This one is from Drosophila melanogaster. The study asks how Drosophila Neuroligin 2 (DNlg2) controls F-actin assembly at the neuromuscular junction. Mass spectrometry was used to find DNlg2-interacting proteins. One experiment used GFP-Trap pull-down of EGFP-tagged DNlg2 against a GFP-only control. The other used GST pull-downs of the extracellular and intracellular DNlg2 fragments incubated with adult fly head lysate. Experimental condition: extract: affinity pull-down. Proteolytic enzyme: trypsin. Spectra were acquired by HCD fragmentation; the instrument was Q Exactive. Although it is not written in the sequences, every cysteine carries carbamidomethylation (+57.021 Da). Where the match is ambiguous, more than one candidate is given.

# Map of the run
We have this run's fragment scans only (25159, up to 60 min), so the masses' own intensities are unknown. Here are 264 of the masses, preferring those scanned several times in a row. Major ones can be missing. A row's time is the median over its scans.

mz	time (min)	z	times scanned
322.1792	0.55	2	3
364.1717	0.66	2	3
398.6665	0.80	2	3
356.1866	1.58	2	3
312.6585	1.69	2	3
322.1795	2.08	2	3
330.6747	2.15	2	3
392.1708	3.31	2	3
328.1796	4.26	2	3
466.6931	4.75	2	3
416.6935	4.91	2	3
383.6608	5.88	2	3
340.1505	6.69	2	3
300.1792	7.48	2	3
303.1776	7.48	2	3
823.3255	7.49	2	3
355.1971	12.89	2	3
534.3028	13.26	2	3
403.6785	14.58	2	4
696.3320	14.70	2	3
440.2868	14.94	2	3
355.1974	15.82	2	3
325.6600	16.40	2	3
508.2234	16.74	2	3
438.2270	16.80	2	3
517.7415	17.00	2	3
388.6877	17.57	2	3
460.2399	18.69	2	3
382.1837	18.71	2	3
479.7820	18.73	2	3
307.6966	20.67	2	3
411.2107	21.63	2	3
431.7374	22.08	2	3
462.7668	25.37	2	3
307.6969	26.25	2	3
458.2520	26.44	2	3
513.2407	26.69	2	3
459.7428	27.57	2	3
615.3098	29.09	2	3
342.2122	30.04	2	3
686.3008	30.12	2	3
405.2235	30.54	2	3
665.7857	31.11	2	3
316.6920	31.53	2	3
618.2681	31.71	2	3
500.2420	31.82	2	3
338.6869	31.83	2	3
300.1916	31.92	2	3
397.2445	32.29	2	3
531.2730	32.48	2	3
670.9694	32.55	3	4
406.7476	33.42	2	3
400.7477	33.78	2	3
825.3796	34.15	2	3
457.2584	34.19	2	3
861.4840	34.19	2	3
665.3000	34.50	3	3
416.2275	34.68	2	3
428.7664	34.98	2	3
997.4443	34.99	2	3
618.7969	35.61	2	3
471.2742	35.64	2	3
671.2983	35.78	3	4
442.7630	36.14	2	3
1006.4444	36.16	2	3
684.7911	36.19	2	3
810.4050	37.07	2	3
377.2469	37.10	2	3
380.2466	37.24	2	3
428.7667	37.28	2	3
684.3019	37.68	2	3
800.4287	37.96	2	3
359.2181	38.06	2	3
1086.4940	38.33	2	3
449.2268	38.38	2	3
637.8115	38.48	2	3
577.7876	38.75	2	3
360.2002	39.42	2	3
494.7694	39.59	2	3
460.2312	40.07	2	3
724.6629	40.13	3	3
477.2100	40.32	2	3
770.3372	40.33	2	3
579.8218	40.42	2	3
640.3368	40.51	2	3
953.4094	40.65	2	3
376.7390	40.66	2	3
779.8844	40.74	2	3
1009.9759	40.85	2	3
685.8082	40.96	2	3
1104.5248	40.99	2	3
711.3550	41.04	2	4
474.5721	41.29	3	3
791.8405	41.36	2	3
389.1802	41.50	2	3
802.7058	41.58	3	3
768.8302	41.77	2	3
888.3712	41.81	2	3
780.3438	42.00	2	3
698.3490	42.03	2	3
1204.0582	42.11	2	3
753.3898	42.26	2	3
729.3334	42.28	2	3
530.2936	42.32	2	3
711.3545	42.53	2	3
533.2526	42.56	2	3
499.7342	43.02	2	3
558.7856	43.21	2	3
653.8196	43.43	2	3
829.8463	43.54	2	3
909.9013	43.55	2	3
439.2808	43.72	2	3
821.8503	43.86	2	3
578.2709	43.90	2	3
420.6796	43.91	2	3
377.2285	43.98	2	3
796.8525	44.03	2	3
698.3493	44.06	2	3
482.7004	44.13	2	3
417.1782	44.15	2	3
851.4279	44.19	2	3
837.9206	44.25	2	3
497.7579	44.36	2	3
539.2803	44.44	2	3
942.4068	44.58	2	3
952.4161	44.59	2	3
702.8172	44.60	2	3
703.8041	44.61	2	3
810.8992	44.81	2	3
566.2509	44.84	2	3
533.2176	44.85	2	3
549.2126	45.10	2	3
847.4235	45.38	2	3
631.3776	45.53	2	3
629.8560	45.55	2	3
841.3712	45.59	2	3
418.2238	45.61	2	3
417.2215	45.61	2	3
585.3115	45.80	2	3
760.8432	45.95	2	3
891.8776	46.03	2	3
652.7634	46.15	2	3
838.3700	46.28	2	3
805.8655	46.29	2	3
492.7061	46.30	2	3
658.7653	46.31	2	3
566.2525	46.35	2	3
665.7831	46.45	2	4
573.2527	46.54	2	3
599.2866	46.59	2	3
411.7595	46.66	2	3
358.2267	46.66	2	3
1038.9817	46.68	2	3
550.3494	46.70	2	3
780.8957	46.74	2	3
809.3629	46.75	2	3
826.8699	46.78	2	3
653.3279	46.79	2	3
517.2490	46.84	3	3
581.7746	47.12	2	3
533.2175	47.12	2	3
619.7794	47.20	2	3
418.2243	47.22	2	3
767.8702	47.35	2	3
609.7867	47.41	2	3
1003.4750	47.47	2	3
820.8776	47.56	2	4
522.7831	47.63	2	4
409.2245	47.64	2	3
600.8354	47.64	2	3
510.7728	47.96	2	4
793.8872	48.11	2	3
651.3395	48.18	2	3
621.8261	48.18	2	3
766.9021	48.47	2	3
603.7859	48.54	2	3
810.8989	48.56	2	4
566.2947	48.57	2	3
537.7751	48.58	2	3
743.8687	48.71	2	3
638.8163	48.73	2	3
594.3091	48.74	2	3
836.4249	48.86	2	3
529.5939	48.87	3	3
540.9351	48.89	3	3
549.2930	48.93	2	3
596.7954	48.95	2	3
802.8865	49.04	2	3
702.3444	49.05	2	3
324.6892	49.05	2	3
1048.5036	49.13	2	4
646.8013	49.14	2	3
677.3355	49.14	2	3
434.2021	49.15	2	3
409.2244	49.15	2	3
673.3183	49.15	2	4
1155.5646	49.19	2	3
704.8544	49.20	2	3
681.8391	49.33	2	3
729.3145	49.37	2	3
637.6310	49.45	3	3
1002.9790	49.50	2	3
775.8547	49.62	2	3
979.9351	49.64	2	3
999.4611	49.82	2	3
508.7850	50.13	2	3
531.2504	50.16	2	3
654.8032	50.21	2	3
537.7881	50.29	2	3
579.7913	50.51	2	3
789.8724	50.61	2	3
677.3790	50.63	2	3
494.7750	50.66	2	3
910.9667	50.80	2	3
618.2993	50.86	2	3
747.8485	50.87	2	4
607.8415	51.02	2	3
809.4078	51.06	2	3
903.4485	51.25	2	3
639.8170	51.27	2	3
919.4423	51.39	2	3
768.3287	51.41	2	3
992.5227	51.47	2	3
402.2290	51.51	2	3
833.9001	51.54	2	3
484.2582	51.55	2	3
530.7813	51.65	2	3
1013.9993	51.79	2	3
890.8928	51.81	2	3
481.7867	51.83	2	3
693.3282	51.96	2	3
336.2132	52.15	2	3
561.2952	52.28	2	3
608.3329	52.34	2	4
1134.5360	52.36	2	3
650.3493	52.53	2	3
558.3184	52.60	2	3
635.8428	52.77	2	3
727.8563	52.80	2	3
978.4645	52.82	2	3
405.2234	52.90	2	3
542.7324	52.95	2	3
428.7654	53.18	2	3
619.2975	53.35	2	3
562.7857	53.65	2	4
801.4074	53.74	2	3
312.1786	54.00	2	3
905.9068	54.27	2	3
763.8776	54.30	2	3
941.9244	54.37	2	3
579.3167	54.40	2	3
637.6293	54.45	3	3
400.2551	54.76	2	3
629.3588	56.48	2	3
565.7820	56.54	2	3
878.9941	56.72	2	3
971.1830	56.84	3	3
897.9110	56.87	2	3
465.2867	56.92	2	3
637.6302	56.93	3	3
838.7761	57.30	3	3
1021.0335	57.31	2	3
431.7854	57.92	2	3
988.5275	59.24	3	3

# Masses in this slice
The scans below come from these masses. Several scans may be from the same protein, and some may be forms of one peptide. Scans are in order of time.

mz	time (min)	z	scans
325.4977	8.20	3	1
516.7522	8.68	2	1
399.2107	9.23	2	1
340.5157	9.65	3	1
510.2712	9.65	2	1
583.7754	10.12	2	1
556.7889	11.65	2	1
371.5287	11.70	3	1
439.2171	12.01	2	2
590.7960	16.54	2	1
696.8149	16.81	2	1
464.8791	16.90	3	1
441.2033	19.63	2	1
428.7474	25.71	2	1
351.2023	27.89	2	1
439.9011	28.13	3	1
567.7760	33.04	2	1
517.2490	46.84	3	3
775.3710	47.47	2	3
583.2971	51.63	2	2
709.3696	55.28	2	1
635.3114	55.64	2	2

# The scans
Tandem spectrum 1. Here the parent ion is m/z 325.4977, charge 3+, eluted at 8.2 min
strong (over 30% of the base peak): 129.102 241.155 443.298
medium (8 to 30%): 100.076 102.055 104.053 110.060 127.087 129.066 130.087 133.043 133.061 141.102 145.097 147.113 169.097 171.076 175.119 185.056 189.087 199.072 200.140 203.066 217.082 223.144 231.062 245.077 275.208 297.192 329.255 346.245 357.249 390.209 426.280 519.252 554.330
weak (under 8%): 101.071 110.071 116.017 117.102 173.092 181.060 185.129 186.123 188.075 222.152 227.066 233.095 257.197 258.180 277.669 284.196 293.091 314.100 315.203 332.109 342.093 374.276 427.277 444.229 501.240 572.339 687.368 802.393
Ions assigned:
102.055: imm E
129.102: y1-18
130.087: y1-17
145.097: a2
147.113: y1
173.092: b2
222.152: y4(2+)
257.197: y2-18
258.180: y2-17
275.208: y2
277.669: y5-18(2+)
297.192: PAK internal
314.100: TDD-18 internal
332.109: TDD internal
346.245: y3
443.298: y4
554.330: y5-18
572.339: y5
687.368: y6
802.393: y7
Possible identities:
#1 ATDDEPAKK | 0.99

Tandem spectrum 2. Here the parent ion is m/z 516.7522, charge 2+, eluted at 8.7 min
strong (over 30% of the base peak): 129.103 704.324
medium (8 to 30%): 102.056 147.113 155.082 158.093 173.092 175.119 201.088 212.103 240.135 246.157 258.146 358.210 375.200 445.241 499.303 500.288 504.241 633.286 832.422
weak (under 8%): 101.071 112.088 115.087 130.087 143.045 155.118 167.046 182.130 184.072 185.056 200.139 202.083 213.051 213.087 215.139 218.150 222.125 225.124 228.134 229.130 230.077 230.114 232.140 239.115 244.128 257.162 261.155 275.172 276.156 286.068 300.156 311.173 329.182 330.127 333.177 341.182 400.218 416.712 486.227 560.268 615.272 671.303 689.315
Ions assigned:
102.056: imm E
112.088: imm R-17
158.093: y1-17
173.092: a2
175.119: y1
200.139: KA internal
201.088: b2
229.130: y2-17
240.135: EK-18 internal
246.157: y2
258.146: EK internal
311.173: b3-18
329.182: b3
375.200: y3
400.218: b4
416.712: y7(2+)
486.227: y4-18
504.241: y4
615.272: y5-18
633.286: y5
704.324: y6
832.422: y7
Possible identities:
#1 AEKAEEEAR | 0.99
Further peaks fit a co-eluting peptide: NDDEDSPNK/2 at m/z 517.21, with y1 147.113, b2 230.077, y2 261.155, y3 358.210, y4 445.241, y5 560.268, y6 689.315

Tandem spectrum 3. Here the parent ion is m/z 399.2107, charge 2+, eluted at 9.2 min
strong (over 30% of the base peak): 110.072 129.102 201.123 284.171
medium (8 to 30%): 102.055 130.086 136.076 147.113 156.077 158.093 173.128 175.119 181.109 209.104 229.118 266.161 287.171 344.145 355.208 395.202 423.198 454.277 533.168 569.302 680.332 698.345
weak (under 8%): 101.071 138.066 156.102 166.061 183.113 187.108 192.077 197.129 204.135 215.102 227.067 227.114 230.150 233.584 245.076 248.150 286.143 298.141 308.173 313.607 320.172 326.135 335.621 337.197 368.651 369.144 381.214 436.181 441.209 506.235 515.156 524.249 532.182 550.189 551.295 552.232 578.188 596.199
Ions assigned:
102.055: imm E
110.072: imm H
129.102: y1-18
130.086: y1-17
147.113: y1
181.109: AH-28 internal
187.108: DV-28 internal
201.123: a2
209.104: AH internal
215.102: DV internal
227.067: ED-18 internal
229.118: b2
245.076: ED internal
266.161: y2-18
284.171: y2
308.173: VAH internal
326.135: b3-18
337.197: y3-18
344.145: b3
355.208: y3
423.198: DVAH internal
454.277: y4
551.295: y5-18
569.302: y5
680.332: y6-18
698.345: y6
Possible identities:
#1 VEDVAHK | 0.99

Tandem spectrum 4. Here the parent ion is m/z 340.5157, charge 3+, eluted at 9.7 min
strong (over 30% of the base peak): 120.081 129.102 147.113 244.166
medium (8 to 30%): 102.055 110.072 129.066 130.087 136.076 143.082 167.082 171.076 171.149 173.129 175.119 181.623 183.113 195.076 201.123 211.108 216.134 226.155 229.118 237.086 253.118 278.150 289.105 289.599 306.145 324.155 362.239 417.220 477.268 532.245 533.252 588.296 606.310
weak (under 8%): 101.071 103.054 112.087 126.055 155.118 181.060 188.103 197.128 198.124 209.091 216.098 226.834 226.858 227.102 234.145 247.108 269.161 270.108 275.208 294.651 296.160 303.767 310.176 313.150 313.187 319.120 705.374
Ions assigned:
102.055: imm E
129.102: y1-18
130.087: y1-17
147.113: y1
181.623: y3(2+)
188.103: a2
216.098: b2
275.208: y2
294.651: y5-18(2+)
362.239: y3
477.268: y4
588.296: y5-18
606.310: y5
705.374: y6
Possible identities:
#1 NTVVEDSKK | 0.99

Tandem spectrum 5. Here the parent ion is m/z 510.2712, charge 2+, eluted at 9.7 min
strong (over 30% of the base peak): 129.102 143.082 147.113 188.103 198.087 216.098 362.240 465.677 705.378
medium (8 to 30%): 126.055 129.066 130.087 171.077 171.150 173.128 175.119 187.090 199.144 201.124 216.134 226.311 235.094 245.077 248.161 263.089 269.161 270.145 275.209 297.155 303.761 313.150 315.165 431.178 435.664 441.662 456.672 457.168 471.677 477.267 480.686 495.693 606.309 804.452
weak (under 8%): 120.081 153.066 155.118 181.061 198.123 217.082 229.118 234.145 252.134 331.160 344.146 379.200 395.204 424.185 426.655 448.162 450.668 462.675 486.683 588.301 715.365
Same neutral mass as scan 4, at another charge and at about the same time. Shared peaks include that scan's b2, y1, y2, y3, y4, y5 and y6.
Ions assigned:
129.102: y1-18
130.087: y1-17
147.113: y1
188.103: a2
198.087: b2-18
216.098: b2
275.209: y2
297.155: b3-18
313.150: DSK-18 internal
315.165: b3
331.160: DSK internal
344.146: VED internal
362.240: y3
431.178: VEDS internal
477.267: y4
588.301: y5-18
606.309: y5
705.378: y6
804.452: y7
Possible identities:
#1 NTVVEDSKK | 0.99

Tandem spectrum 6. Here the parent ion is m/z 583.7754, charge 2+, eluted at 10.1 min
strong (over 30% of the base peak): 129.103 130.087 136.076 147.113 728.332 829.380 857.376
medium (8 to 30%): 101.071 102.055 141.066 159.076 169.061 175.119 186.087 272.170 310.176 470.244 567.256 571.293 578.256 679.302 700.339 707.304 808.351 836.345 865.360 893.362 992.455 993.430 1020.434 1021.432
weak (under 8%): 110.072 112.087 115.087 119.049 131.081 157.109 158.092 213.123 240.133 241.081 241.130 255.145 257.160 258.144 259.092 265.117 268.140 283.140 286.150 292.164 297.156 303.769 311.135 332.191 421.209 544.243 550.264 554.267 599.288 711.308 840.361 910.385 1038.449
Ions assigned:
101.071: imm Q
102.055: imm E
112.087: imm R-17
129.103: y1-18
130.087: y1-17
136.076: imm Y
147.113: y1
158.092: a2
169.061: b2-17
186.087: b2
241.081: EE-18 internal
259.092: EE internal
286.150: a3
292.164: y2-18
310.176: y2
421.209: y3-18
470.244: b4
571.293: a5
599.288: b5
700.339: a6
711.308: b6-17
728.332: b6
829.380: a7
857.376: b7
1020.434: b8
1021.432: b8 13C
Possible identities:
#1 ANQREEEYK | 0.99

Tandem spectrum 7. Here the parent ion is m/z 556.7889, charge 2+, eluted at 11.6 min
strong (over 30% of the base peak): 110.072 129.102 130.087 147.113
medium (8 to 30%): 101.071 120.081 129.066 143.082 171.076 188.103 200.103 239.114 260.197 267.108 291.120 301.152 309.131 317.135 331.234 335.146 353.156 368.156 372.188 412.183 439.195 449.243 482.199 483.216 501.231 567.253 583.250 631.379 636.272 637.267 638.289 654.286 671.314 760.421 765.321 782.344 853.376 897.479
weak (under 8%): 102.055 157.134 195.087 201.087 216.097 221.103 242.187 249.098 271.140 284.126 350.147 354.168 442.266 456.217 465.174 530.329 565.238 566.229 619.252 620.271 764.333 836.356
Ions assigned:
101.071: imm Q
102.055: imm E
110.072: imm H
129.102: y1-18
130.087: y1-17
147.113: y1
188.103: a2
200.103: AQ internal
216.097: b2
221.103: TH-18 internal
239.114: TH internal
242.187: y2-18
249.098: HE-18 internal
260.197: y2
267.108: HE internal
271.140: AQA internal
301.152: TAQ internal
331.234: y3
335.146: b3-18
350.147: THE-18 internal
353.156: b3
368.156: THE internal
372.188: TAQA internal
439.195: HETA internal
442.266: y4-17
449.243: y8(2+)
465.174: b4-17
482.199: b4
530.329: y5
565.238: b5-18
583.250: b5
631.379: y6
636.272: b6-18
654.286: b6
760.421: y7
764.333: b7-18
765.321: b7-17
782.344: b7
836.356: b8-17
853.376: b8
897.479: y8
Possible identities:
#1 NTHETAQAIK | 0.99

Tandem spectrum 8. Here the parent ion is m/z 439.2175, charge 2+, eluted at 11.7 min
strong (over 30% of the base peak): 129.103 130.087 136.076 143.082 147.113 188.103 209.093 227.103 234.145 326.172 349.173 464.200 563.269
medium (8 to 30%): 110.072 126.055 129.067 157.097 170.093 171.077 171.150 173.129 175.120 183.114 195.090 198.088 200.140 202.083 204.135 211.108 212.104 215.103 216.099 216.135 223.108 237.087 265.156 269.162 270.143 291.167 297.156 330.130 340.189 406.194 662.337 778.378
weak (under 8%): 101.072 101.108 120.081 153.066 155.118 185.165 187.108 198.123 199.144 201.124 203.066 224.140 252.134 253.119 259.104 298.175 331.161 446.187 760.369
Ions assigned:
101.108: imm K
129.103: y1-18
130.087: y1-17
147.113: y1
188.103: a2
198.088: b2-18
216.099: b2
216.135: y2-18
234.145: y2
297.156: b3-18
330.130: VDD internal
331.161: y3-18
349.173: y3
446.187: y4-18
464.200: y4
563.269: y5
662.337: y6
Possible identities:
#1 NTVVDDSK | 0.99

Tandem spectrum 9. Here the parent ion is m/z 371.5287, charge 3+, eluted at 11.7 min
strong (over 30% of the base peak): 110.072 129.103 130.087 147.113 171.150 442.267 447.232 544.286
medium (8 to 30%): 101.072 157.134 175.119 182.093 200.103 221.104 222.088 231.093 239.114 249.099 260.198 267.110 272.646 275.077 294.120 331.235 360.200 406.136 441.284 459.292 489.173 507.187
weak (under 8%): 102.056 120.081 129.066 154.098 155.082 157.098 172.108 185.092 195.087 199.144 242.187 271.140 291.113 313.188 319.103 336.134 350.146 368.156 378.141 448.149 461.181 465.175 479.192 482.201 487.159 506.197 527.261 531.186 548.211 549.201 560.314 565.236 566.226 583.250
The same neutral mass as scan 7, at another charge and at about the same time. Recurring here: scan 7's b4, b5, y1, y2 and y3.
Ions assigned:
101.072: imm Q
102.056: imm E
110.072: imm H
129.103: y1-18
130.087: y1-17
147.113: y1
242.187: y2-18
260.198: y2
271.140: AQA internal
313.188: QAI internal
331.235: y3
336.134: b3-17
350.146: THE-18 internal
368.156: THE internal
441.284: y4-18
442.267: y4-17
459.292: y4
465.175: b4-17
482.201: b4
565.236: b5-18
566.226: b5-17
583.250: b5
Possible identities:
#1 NTHETAQAIK | 0.99

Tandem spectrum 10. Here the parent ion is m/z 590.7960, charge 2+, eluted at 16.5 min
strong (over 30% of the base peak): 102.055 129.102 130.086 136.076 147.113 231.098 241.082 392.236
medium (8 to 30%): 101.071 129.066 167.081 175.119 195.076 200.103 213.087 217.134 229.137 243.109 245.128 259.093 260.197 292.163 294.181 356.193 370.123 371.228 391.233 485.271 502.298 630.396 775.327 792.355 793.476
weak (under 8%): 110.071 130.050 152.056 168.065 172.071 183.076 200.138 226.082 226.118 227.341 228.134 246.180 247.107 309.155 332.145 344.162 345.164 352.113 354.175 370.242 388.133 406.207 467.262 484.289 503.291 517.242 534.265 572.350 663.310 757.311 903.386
Ions assigned:
101.071: imm Q
102.055: a1
129.102: y1-18
130.086: y1-17
136.076: imm Y
147.113: y1
231.098: a2
241.082: b2-18
243.109: NQ internal
259.093: b2
260.197: y2
292.163: YK internal
356.193: NQI internal
370.123: b3-18
370.242: y3-18
371.228: y3-17
388.133: b3
406.207: YKN internal
484.289: y4-18
485.271: y4-17
502.298: y4
534.265: YKNQ internal
630.396: y5
775.327: b6-18
903.386: b7-18
Possible identities:
#1 EEEYKNQIK | 0.99

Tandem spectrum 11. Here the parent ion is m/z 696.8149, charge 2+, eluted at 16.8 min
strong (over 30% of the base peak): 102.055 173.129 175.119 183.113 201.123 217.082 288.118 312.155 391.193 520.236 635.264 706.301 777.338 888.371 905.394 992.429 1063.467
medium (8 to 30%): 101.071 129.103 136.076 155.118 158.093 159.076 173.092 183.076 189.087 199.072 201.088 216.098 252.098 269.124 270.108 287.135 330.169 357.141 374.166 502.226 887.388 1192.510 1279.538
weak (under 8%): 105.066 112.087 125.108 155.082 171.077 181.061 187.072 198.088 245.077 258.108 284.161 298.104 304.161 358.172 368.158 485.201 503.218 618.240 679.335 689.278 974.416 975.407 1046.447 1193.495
Ions assigned:
101.071: imm Q
102.055: imm E
112.087: imm R-17
158.093: y1-17
159.076: AS internal
173.092: EA-28 internal
173.129: a2
175.119: y1
183.076: EA-18 internal
183.113: b2-18
187.072: AD internal
189.087: SE-28 internal
198.088: SQ-18 internal
199.072: SE-18 internal
201.088: EA internal
201.123: b2
216.098: SQ internal
217.082: SE internal
245.077: DE internal
258.108: AAD internal
270.108: SEA-18 internal
287.135: y2-17
288.118: SEA internal
304.161: y2
312.155: b3-18
330.169: b3
358.172: ASQA internal
374.166: y3-17
391.193: y3
502.226: y4-18
520.236: y4
618.240: y5-17
635.264: y5
689.278: y6-17
706.301: y6
777.338: y7
887.388: y8-18
888.371: y8-17
905.394: y8
974.416: y9-18
975.407: y9-17
992.429: y9
1046.447: y10-17
1063.467: y10
1192.510: y11
1279.538: y12
Possible identities:
#1 LSEASQAADESER | 0.99

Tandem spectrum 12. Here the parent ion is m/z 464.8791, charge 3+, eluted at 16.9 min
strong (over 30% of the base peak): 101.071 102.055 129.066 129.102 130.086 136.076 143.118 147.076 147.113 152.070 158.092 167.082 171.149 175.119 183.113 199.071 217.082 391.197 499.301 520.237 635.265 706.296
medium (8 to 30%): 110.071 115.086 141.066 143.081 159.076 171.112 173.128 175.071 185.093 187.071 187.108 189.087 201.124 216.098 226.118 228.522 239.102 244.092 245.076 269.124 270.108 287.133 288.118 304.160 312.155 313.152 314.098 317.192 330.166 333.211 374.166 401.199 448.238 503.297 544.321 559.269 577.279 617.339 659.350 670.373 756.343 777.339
Same neutral mass as scan 11, at another charge and at about the same time. The peaks in common include that scan's b3, y1, y2, y3, y4, y5, y6 and y7.
Ions assigned:
101.071: imm Q
102.055: imm E
158.092: y1-17
173.128: a2
175.119: y1
183.113: b2-18
201.124: b2
270.108: SEA-18 internal
287.133: y2-17
288.118: SEA internal
304.160: y2
312.155: b3-18
330.166: b3
374.166: y3-17
391.197: y3
401.199: b4
520.237: y4
635.265: y5
706.296: y6
777.339: y7
Possible identities:
#1 LSEASQAADESER | 0.99

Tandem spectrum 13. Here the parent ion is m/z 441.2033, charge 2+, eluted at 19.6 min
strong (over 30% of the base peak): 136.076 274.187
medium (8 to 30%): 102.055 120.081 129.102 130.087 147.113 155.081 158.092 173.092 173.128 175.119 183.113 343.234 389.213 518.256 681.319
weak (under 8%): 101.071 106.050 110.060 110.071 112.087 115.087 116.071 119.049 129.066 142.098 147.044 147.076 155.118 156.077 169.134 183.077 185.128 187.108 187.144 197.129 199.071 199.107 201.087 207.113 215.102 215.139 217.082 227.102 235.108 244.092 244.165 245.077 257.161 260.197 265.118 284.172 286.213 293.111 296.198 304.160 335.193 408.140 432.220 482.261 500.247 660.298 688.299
Ions assigned:
102.055: a1
112.087: imm R-17
136.076: imm Y
158.092: y1-17
173.092: a2
175.119: y1
183.077: b2-18
187.108: DV-28 internal
201.087: b2
207.113: AY-28 internal
215.102: DV internal
217.082: ED-28 internal
235.108: AY internal
245.077: ED internal
257.161: y2-17
265.118: YE-28 internal
274.187: y2
293.111: YE internal
389.213: y3
408.140: YED internal
500.247: y4-18
518.256: y4
681.319: y5
Possible identities:
#1 EAYEDVR | 0.99

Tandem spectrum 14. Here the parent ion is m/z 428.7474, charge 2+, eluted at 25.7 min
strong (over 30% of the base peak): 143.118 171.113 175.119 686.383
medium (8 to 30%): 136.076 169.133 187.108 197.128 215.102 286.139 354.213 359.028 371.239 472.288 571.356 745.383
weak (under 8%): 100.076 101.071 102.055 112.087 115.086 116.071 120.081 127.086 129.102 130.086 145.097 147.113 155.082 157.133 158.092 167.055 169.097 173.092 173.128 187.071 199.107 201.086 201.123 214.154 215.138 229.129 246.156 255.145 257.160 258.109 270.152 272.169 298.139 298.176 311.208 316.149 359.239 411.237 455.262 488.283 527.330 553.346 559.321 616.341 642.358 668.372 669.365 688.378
Ions assigned:
102.055: imm E
112.087: imm R-17
158.092: y1-17
175.119: y1
197.128: b2-18
215.138: b2
255.145: y2-17
257.160: y5(2+)
272.169: y2
354.213: y3-17
371.239: y3
642.358: y6
Possible identities:
#1 TLEAAVPR | 0.65
#2 none of these | 0.35
Further peaks fit a co-eluting peptide: LGEAEIAR/2 at m/z 429.74, with b2 171.113, y2 246.156, y3 359.239, y4 488.283, y5 559.321, y7 745.383

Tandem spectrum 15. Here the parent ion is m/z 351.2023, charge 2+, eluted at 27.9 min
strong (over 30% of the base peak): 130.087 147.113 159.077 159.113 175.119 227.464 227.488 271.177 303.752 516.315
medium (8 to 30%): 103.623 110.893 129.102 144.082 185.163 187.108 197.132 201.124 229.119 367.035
Ions assigned: nothing assigned
Possible identities: no reliable match

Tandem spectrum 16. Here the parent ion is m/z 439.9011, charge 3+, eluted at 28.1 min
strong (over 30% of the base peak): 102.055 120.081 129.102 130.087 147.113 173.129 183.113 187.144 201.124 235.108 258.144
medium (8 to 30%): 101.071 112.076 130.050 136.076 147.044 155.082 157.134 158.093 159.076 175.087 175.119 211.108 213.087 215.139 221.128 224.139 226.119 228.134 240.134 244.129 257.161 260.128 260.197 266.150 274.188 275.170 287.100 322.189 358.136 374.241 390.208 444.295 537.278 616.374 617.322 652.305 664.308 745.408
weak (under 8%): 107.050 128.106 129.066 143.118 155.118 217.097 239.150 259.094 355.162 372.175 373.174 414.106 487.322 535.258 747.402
Ions assigned:
101.071: imm Q
102.055: a1
129.102: y1-18
130.050: b1
130.087: y1-17
147.113: y1
213.087: b2-18
257.161: y2-18
258.144: y2-17
275.170: y2
355.162: DKE-18 internal
372.175: EEL internal
373.174: DKE internal
374.241: y3
487.322: y4
616.374: y5
745.408: y6
Possible identities:
#1 [+42.0106]-STVDKEELVQK | 0.99

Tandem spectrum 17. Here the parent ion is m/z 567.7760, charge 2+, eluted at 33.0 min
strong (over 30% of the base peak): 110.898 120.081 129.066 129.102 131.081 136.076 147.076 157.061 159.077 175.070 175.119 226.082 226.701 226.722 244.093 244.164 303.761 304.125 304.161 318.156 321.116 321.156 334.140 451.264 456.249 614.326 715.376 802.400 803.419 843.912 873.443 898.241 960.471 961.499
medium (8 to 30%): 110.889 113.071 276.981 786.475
Ions assigned:
131.081: SA-28 internal
136.076: imm Y
147.076: a2
157.061: b2-18
159.077: SA internal
175.070: b2
175.119: y1
244.093: b3-18
321.156: y2-17
451.264: y3
614.326: y4
715.376: y5
802.400: y6
873.443: y7
960.471: y8
Possible identities:
#1 SSSASTYLYR | 0.99

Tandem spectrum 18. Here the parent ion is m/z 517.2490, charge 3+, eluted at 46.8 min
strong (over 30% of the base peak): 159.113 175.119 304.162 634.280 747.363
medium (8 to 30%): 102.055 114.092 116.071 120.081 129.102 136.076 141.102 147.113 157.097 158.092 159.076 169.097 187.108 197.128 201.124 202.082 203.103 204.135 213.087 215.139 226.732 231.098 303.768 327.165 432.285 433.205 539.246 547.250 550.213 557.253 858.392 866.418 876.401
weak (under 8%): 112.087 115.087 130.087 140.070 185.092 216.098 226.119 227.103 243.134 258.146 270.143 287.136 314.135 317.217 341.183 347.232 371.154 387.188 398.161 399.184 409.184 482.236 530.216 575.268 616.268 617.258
Ions assigned:
102.055: imm E
112.087: imm R-17
129.102: GV-28 internal
157.097: GV internal
158.092: y1-17
159.076: TG internal
159.113: a2
169.097: b2-18
175.119: y1
187.108: b2
201.124: VT internal
202.082: SN internal
203.103: TE-28 internal
213.087: TE-18 internal
215.139: EL-28 internal
231.098: TE internal
243.134: EL internal
258.146: TGV internal
270.143: b3-18
287.136: y2-17
304.162: y2
387.188: ETGV internal
399.184: b4-18
433.205: y3
530.216: y4-17
547.250: y4
557.253: b6-18
575.268: b6
616.268: y5-18
617.258: y5-17
634.280: y5
747.363: y6
858.392: y7-18
876.401: y7
Possible identities:
#1 SVTETGVELSNEER | 0.99

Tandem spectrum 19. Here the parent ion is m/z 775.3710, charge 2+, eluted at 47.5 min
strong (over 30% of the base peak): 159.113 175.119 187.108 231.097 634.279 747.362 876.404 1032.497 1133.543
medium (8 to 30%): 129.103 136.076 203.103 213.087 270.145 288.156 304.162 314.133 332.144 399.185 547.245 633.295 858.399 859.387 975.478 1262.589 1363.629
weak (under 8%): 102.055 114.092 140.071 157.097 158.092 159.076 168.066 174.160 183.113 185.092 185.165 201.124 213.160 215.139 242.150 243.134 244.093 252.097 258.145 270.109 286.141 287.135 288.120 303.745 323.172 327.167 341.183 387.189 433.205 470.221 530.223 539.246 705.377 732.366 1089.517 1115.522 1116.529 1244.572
The same neutral mass as scan 18, at another charge. Recurring here: that scan's b2, y1, y2, y3, y4, y5, y6 and y7.
Ions assigned:
102.055: imm E
129.103: GV-28 internal
157.097: GV internal
158.092: y1-17
159.076: TG internal
159.113: a2
175.119: y1
183.113: VT-18 internal
187.108: b2
201.124: VT internal
203.103: TE-28 internal
213.087: TE-18 internal
215.139: EL-28 internal
231.097: TE internal
243.134: EL internal
244.093: NE internal
258.145: TGV internal
270.109: ETG-18 internal
270.145: b3-18
286.141: GVE internal
287.135: y2-17
288.120: ETG internal
288.156: b3
304.162: y2
314.133: TET-18 internal
332.144: TET internal
387.189: ETGV internal
399.185: b4-18
433.205: y3
530.223: y4-17
547.245: y4
634.279: y5
747.362: y6
858.399: y7-18
859.387: y7-17
876.404: y7
975.478: y8
1032.497: y9
1115.522: y10-18
1116.529: y10-17
1133.543: y10
1244.572: y11-18
1262.589: y11
1363.629: y12
Possible identities:
#1 SVTETGVELSNEER | 0.99

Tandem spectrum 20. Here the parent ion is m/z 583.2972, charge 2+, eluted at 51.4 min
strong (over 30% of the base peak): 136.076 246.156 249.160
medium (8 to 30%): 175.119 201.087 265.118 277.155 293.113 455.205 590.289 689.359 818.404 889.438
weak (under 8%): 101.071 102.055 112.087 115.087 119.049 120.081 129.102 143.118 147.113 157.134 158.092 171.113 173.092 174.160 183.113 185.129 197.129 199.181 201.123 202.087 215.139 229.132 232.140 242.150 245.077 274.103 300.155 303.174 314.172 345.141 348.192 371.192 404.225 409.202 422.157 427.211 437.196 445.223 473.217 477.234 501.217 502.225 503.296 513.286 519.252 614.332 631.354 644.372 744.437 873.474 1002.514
Ions assigned:
102.055: imm E
112.087: imm R-17
136.076: imm Y
143.118: VA-28 internal
157.134: LA-28 internal
158.092: y1-17
171.113: VA internal
173.092: AT internal
175.119: y1
185.129: LA internal
201.087: AE internal
229.132: y2-17
246.156: y2
249.160: a2
274.103: TGD internal
277.155: b2
300.155: AEV internal
314.172: LAE internal
345.141: ATGD internal
348.192: b3
371.192: AEVA internal
445.223: y9(2+)
477.234: b4
502.225: y5-17
519.252: y5
590.289: y6
689.359: y7
818.404: y8
889.438: y9
1002.514: y10
Possible identities:
#1 YLAEVATGDAR | 0.99

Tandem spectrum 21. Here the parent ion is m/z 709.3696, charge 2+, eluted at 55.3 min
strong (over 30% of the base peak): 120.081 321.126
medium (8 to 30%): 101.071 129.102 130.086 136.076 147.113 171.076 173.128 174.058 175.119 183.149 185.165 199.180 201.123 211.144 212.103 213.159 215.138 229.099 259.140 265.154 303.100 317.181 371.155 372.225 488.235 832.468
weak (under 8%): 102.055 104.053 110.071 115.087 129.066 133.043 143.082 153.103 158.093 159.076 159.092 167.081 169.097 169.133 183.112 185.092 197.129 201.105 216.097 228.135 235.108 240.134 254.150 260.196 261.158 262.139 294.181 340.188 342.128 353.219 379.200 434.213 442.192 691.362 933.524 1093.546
Ions assigned:
104.053: imm M
133.043: imm C(cam)
158.093: y1-17
175.119: y1
183.149: a2
211.144: b2
832.468: y8
933.524: y9
1093.546: y10
Possible identities:
#1 LPNCTGMTLVVGR | 0.90

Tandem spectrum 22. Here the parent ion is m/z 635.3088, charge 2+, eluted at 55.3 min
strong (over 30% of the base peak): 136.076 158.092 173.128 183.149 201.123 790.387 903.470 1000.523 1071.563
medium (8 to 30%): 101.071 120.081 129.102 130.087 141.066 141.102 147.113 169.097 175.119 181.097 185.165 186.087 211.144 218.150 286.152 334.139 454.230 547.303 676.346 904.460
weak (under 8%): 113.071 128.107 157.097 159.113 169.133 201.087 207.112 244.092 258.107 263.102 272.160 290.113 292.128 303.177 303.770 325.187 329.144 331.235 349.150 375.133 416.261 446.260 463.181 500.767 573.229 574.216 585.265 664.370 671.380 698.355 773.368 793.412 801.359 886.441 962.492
Ions assigned:
101.071: imm Q
120.081: imm F
129.102: y1-18
130.087: y1-17
136.076: imm Y
147.113: y1
158.092: a2
186.087: b2
201.123: y2-17
218.150: y2
329.144: QEA internal
331.235: y3
334.139: AFD internal
349.150: b3
446.260: y4
463.181: EAFD internal
664.370: y6
793.412: y7
Possible identities:
#1 NAYQEAFDIAK | 0.99

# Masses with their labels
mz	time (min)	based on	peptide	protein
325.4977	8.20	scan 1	ATDDEPAKK	RpL17
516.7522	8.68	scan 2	AEKAEEEAR	Tm1
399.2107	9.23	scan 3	VEDVAHK	GH20802p (Q9W3L4)
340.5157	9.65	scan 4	NTVVEDSKK	a variant or close relative of 14-3-3zeta
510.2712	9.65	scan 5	NTVVEDSKK	a variant or close relative of 14-3-3zeta
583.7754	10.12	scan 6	ANQREEEYK	Tm1
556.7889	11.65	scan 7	NTHETAQAIK	RpL17
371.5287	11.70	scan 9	NTHETAQAIK	RpL17
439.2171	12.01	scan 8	NTVVDDSK	a variant or close relative of 14-3-3zeta
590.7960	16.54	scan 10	EEEYKNQIK	Tm1
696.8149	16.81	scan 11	LSEASQAADESER	Tm1
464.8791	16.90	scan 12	LSEASQAADESER	Tm1
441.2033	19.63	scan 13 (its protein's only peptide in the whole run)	EAYEDVR	Coactosin-like protein (Q8MQZ6) (rests on one peptide)
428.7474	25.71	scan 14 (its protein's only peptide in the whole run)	TLEAAVPR (uncertain)	Uncharacterized protein, isoform A (Q9VEY1), if the peptide is right (rests on one peptide)
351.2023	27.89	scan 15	unknown	-
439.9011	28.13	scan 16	[+42.0106]-STVDKEELVQK	14-3-3zeta
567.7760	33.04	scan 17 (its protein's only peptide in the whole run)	SSSASTYLYR	alpha-Est3 (rests on one peptide)
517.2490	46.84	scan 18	SVTETGVELSNEER	14-3-3zeta
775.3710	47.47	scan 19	SVTETGVELSNEER	14-3-3zeta
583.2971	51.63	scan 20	YLAEVATGDAR	14-3-3zeta
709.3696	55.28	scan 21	LPNCTGMTLVVGR	GH20802p (Q9W3L4)
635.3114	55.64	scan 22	NAYQEAFDIAK	a variant or close relative of 14-3-3zeta

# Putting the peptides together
- Scans 1, 7 and 9: 2 peptides of Large ribosomal subunit protein uL22 (RpL17, Q9W3W8). These scans cover residues 28-37 and 160-168 of its 186 residues.
- Scans 2, 6, 10, 11 and 12: 4 peptides of Tropomyosin-1, isoforms 33/34 (Tm1, P49455). These scans cover residues 36-44, 113-125 and 214-226 of its 518 residues.
- Scans 3 and 21: 2 peptides of GH20802p (Dmel\CG2233, Q9W3L4). These scans cover residues 128-140 and 384-390 of its 414 residues.
- Scans 4, 5, 8, 16, 18, 19, 20 and 22: 6 peptides of 14-3-3 protein zeta (14-3-3zeta, P29310) or of its close relatives.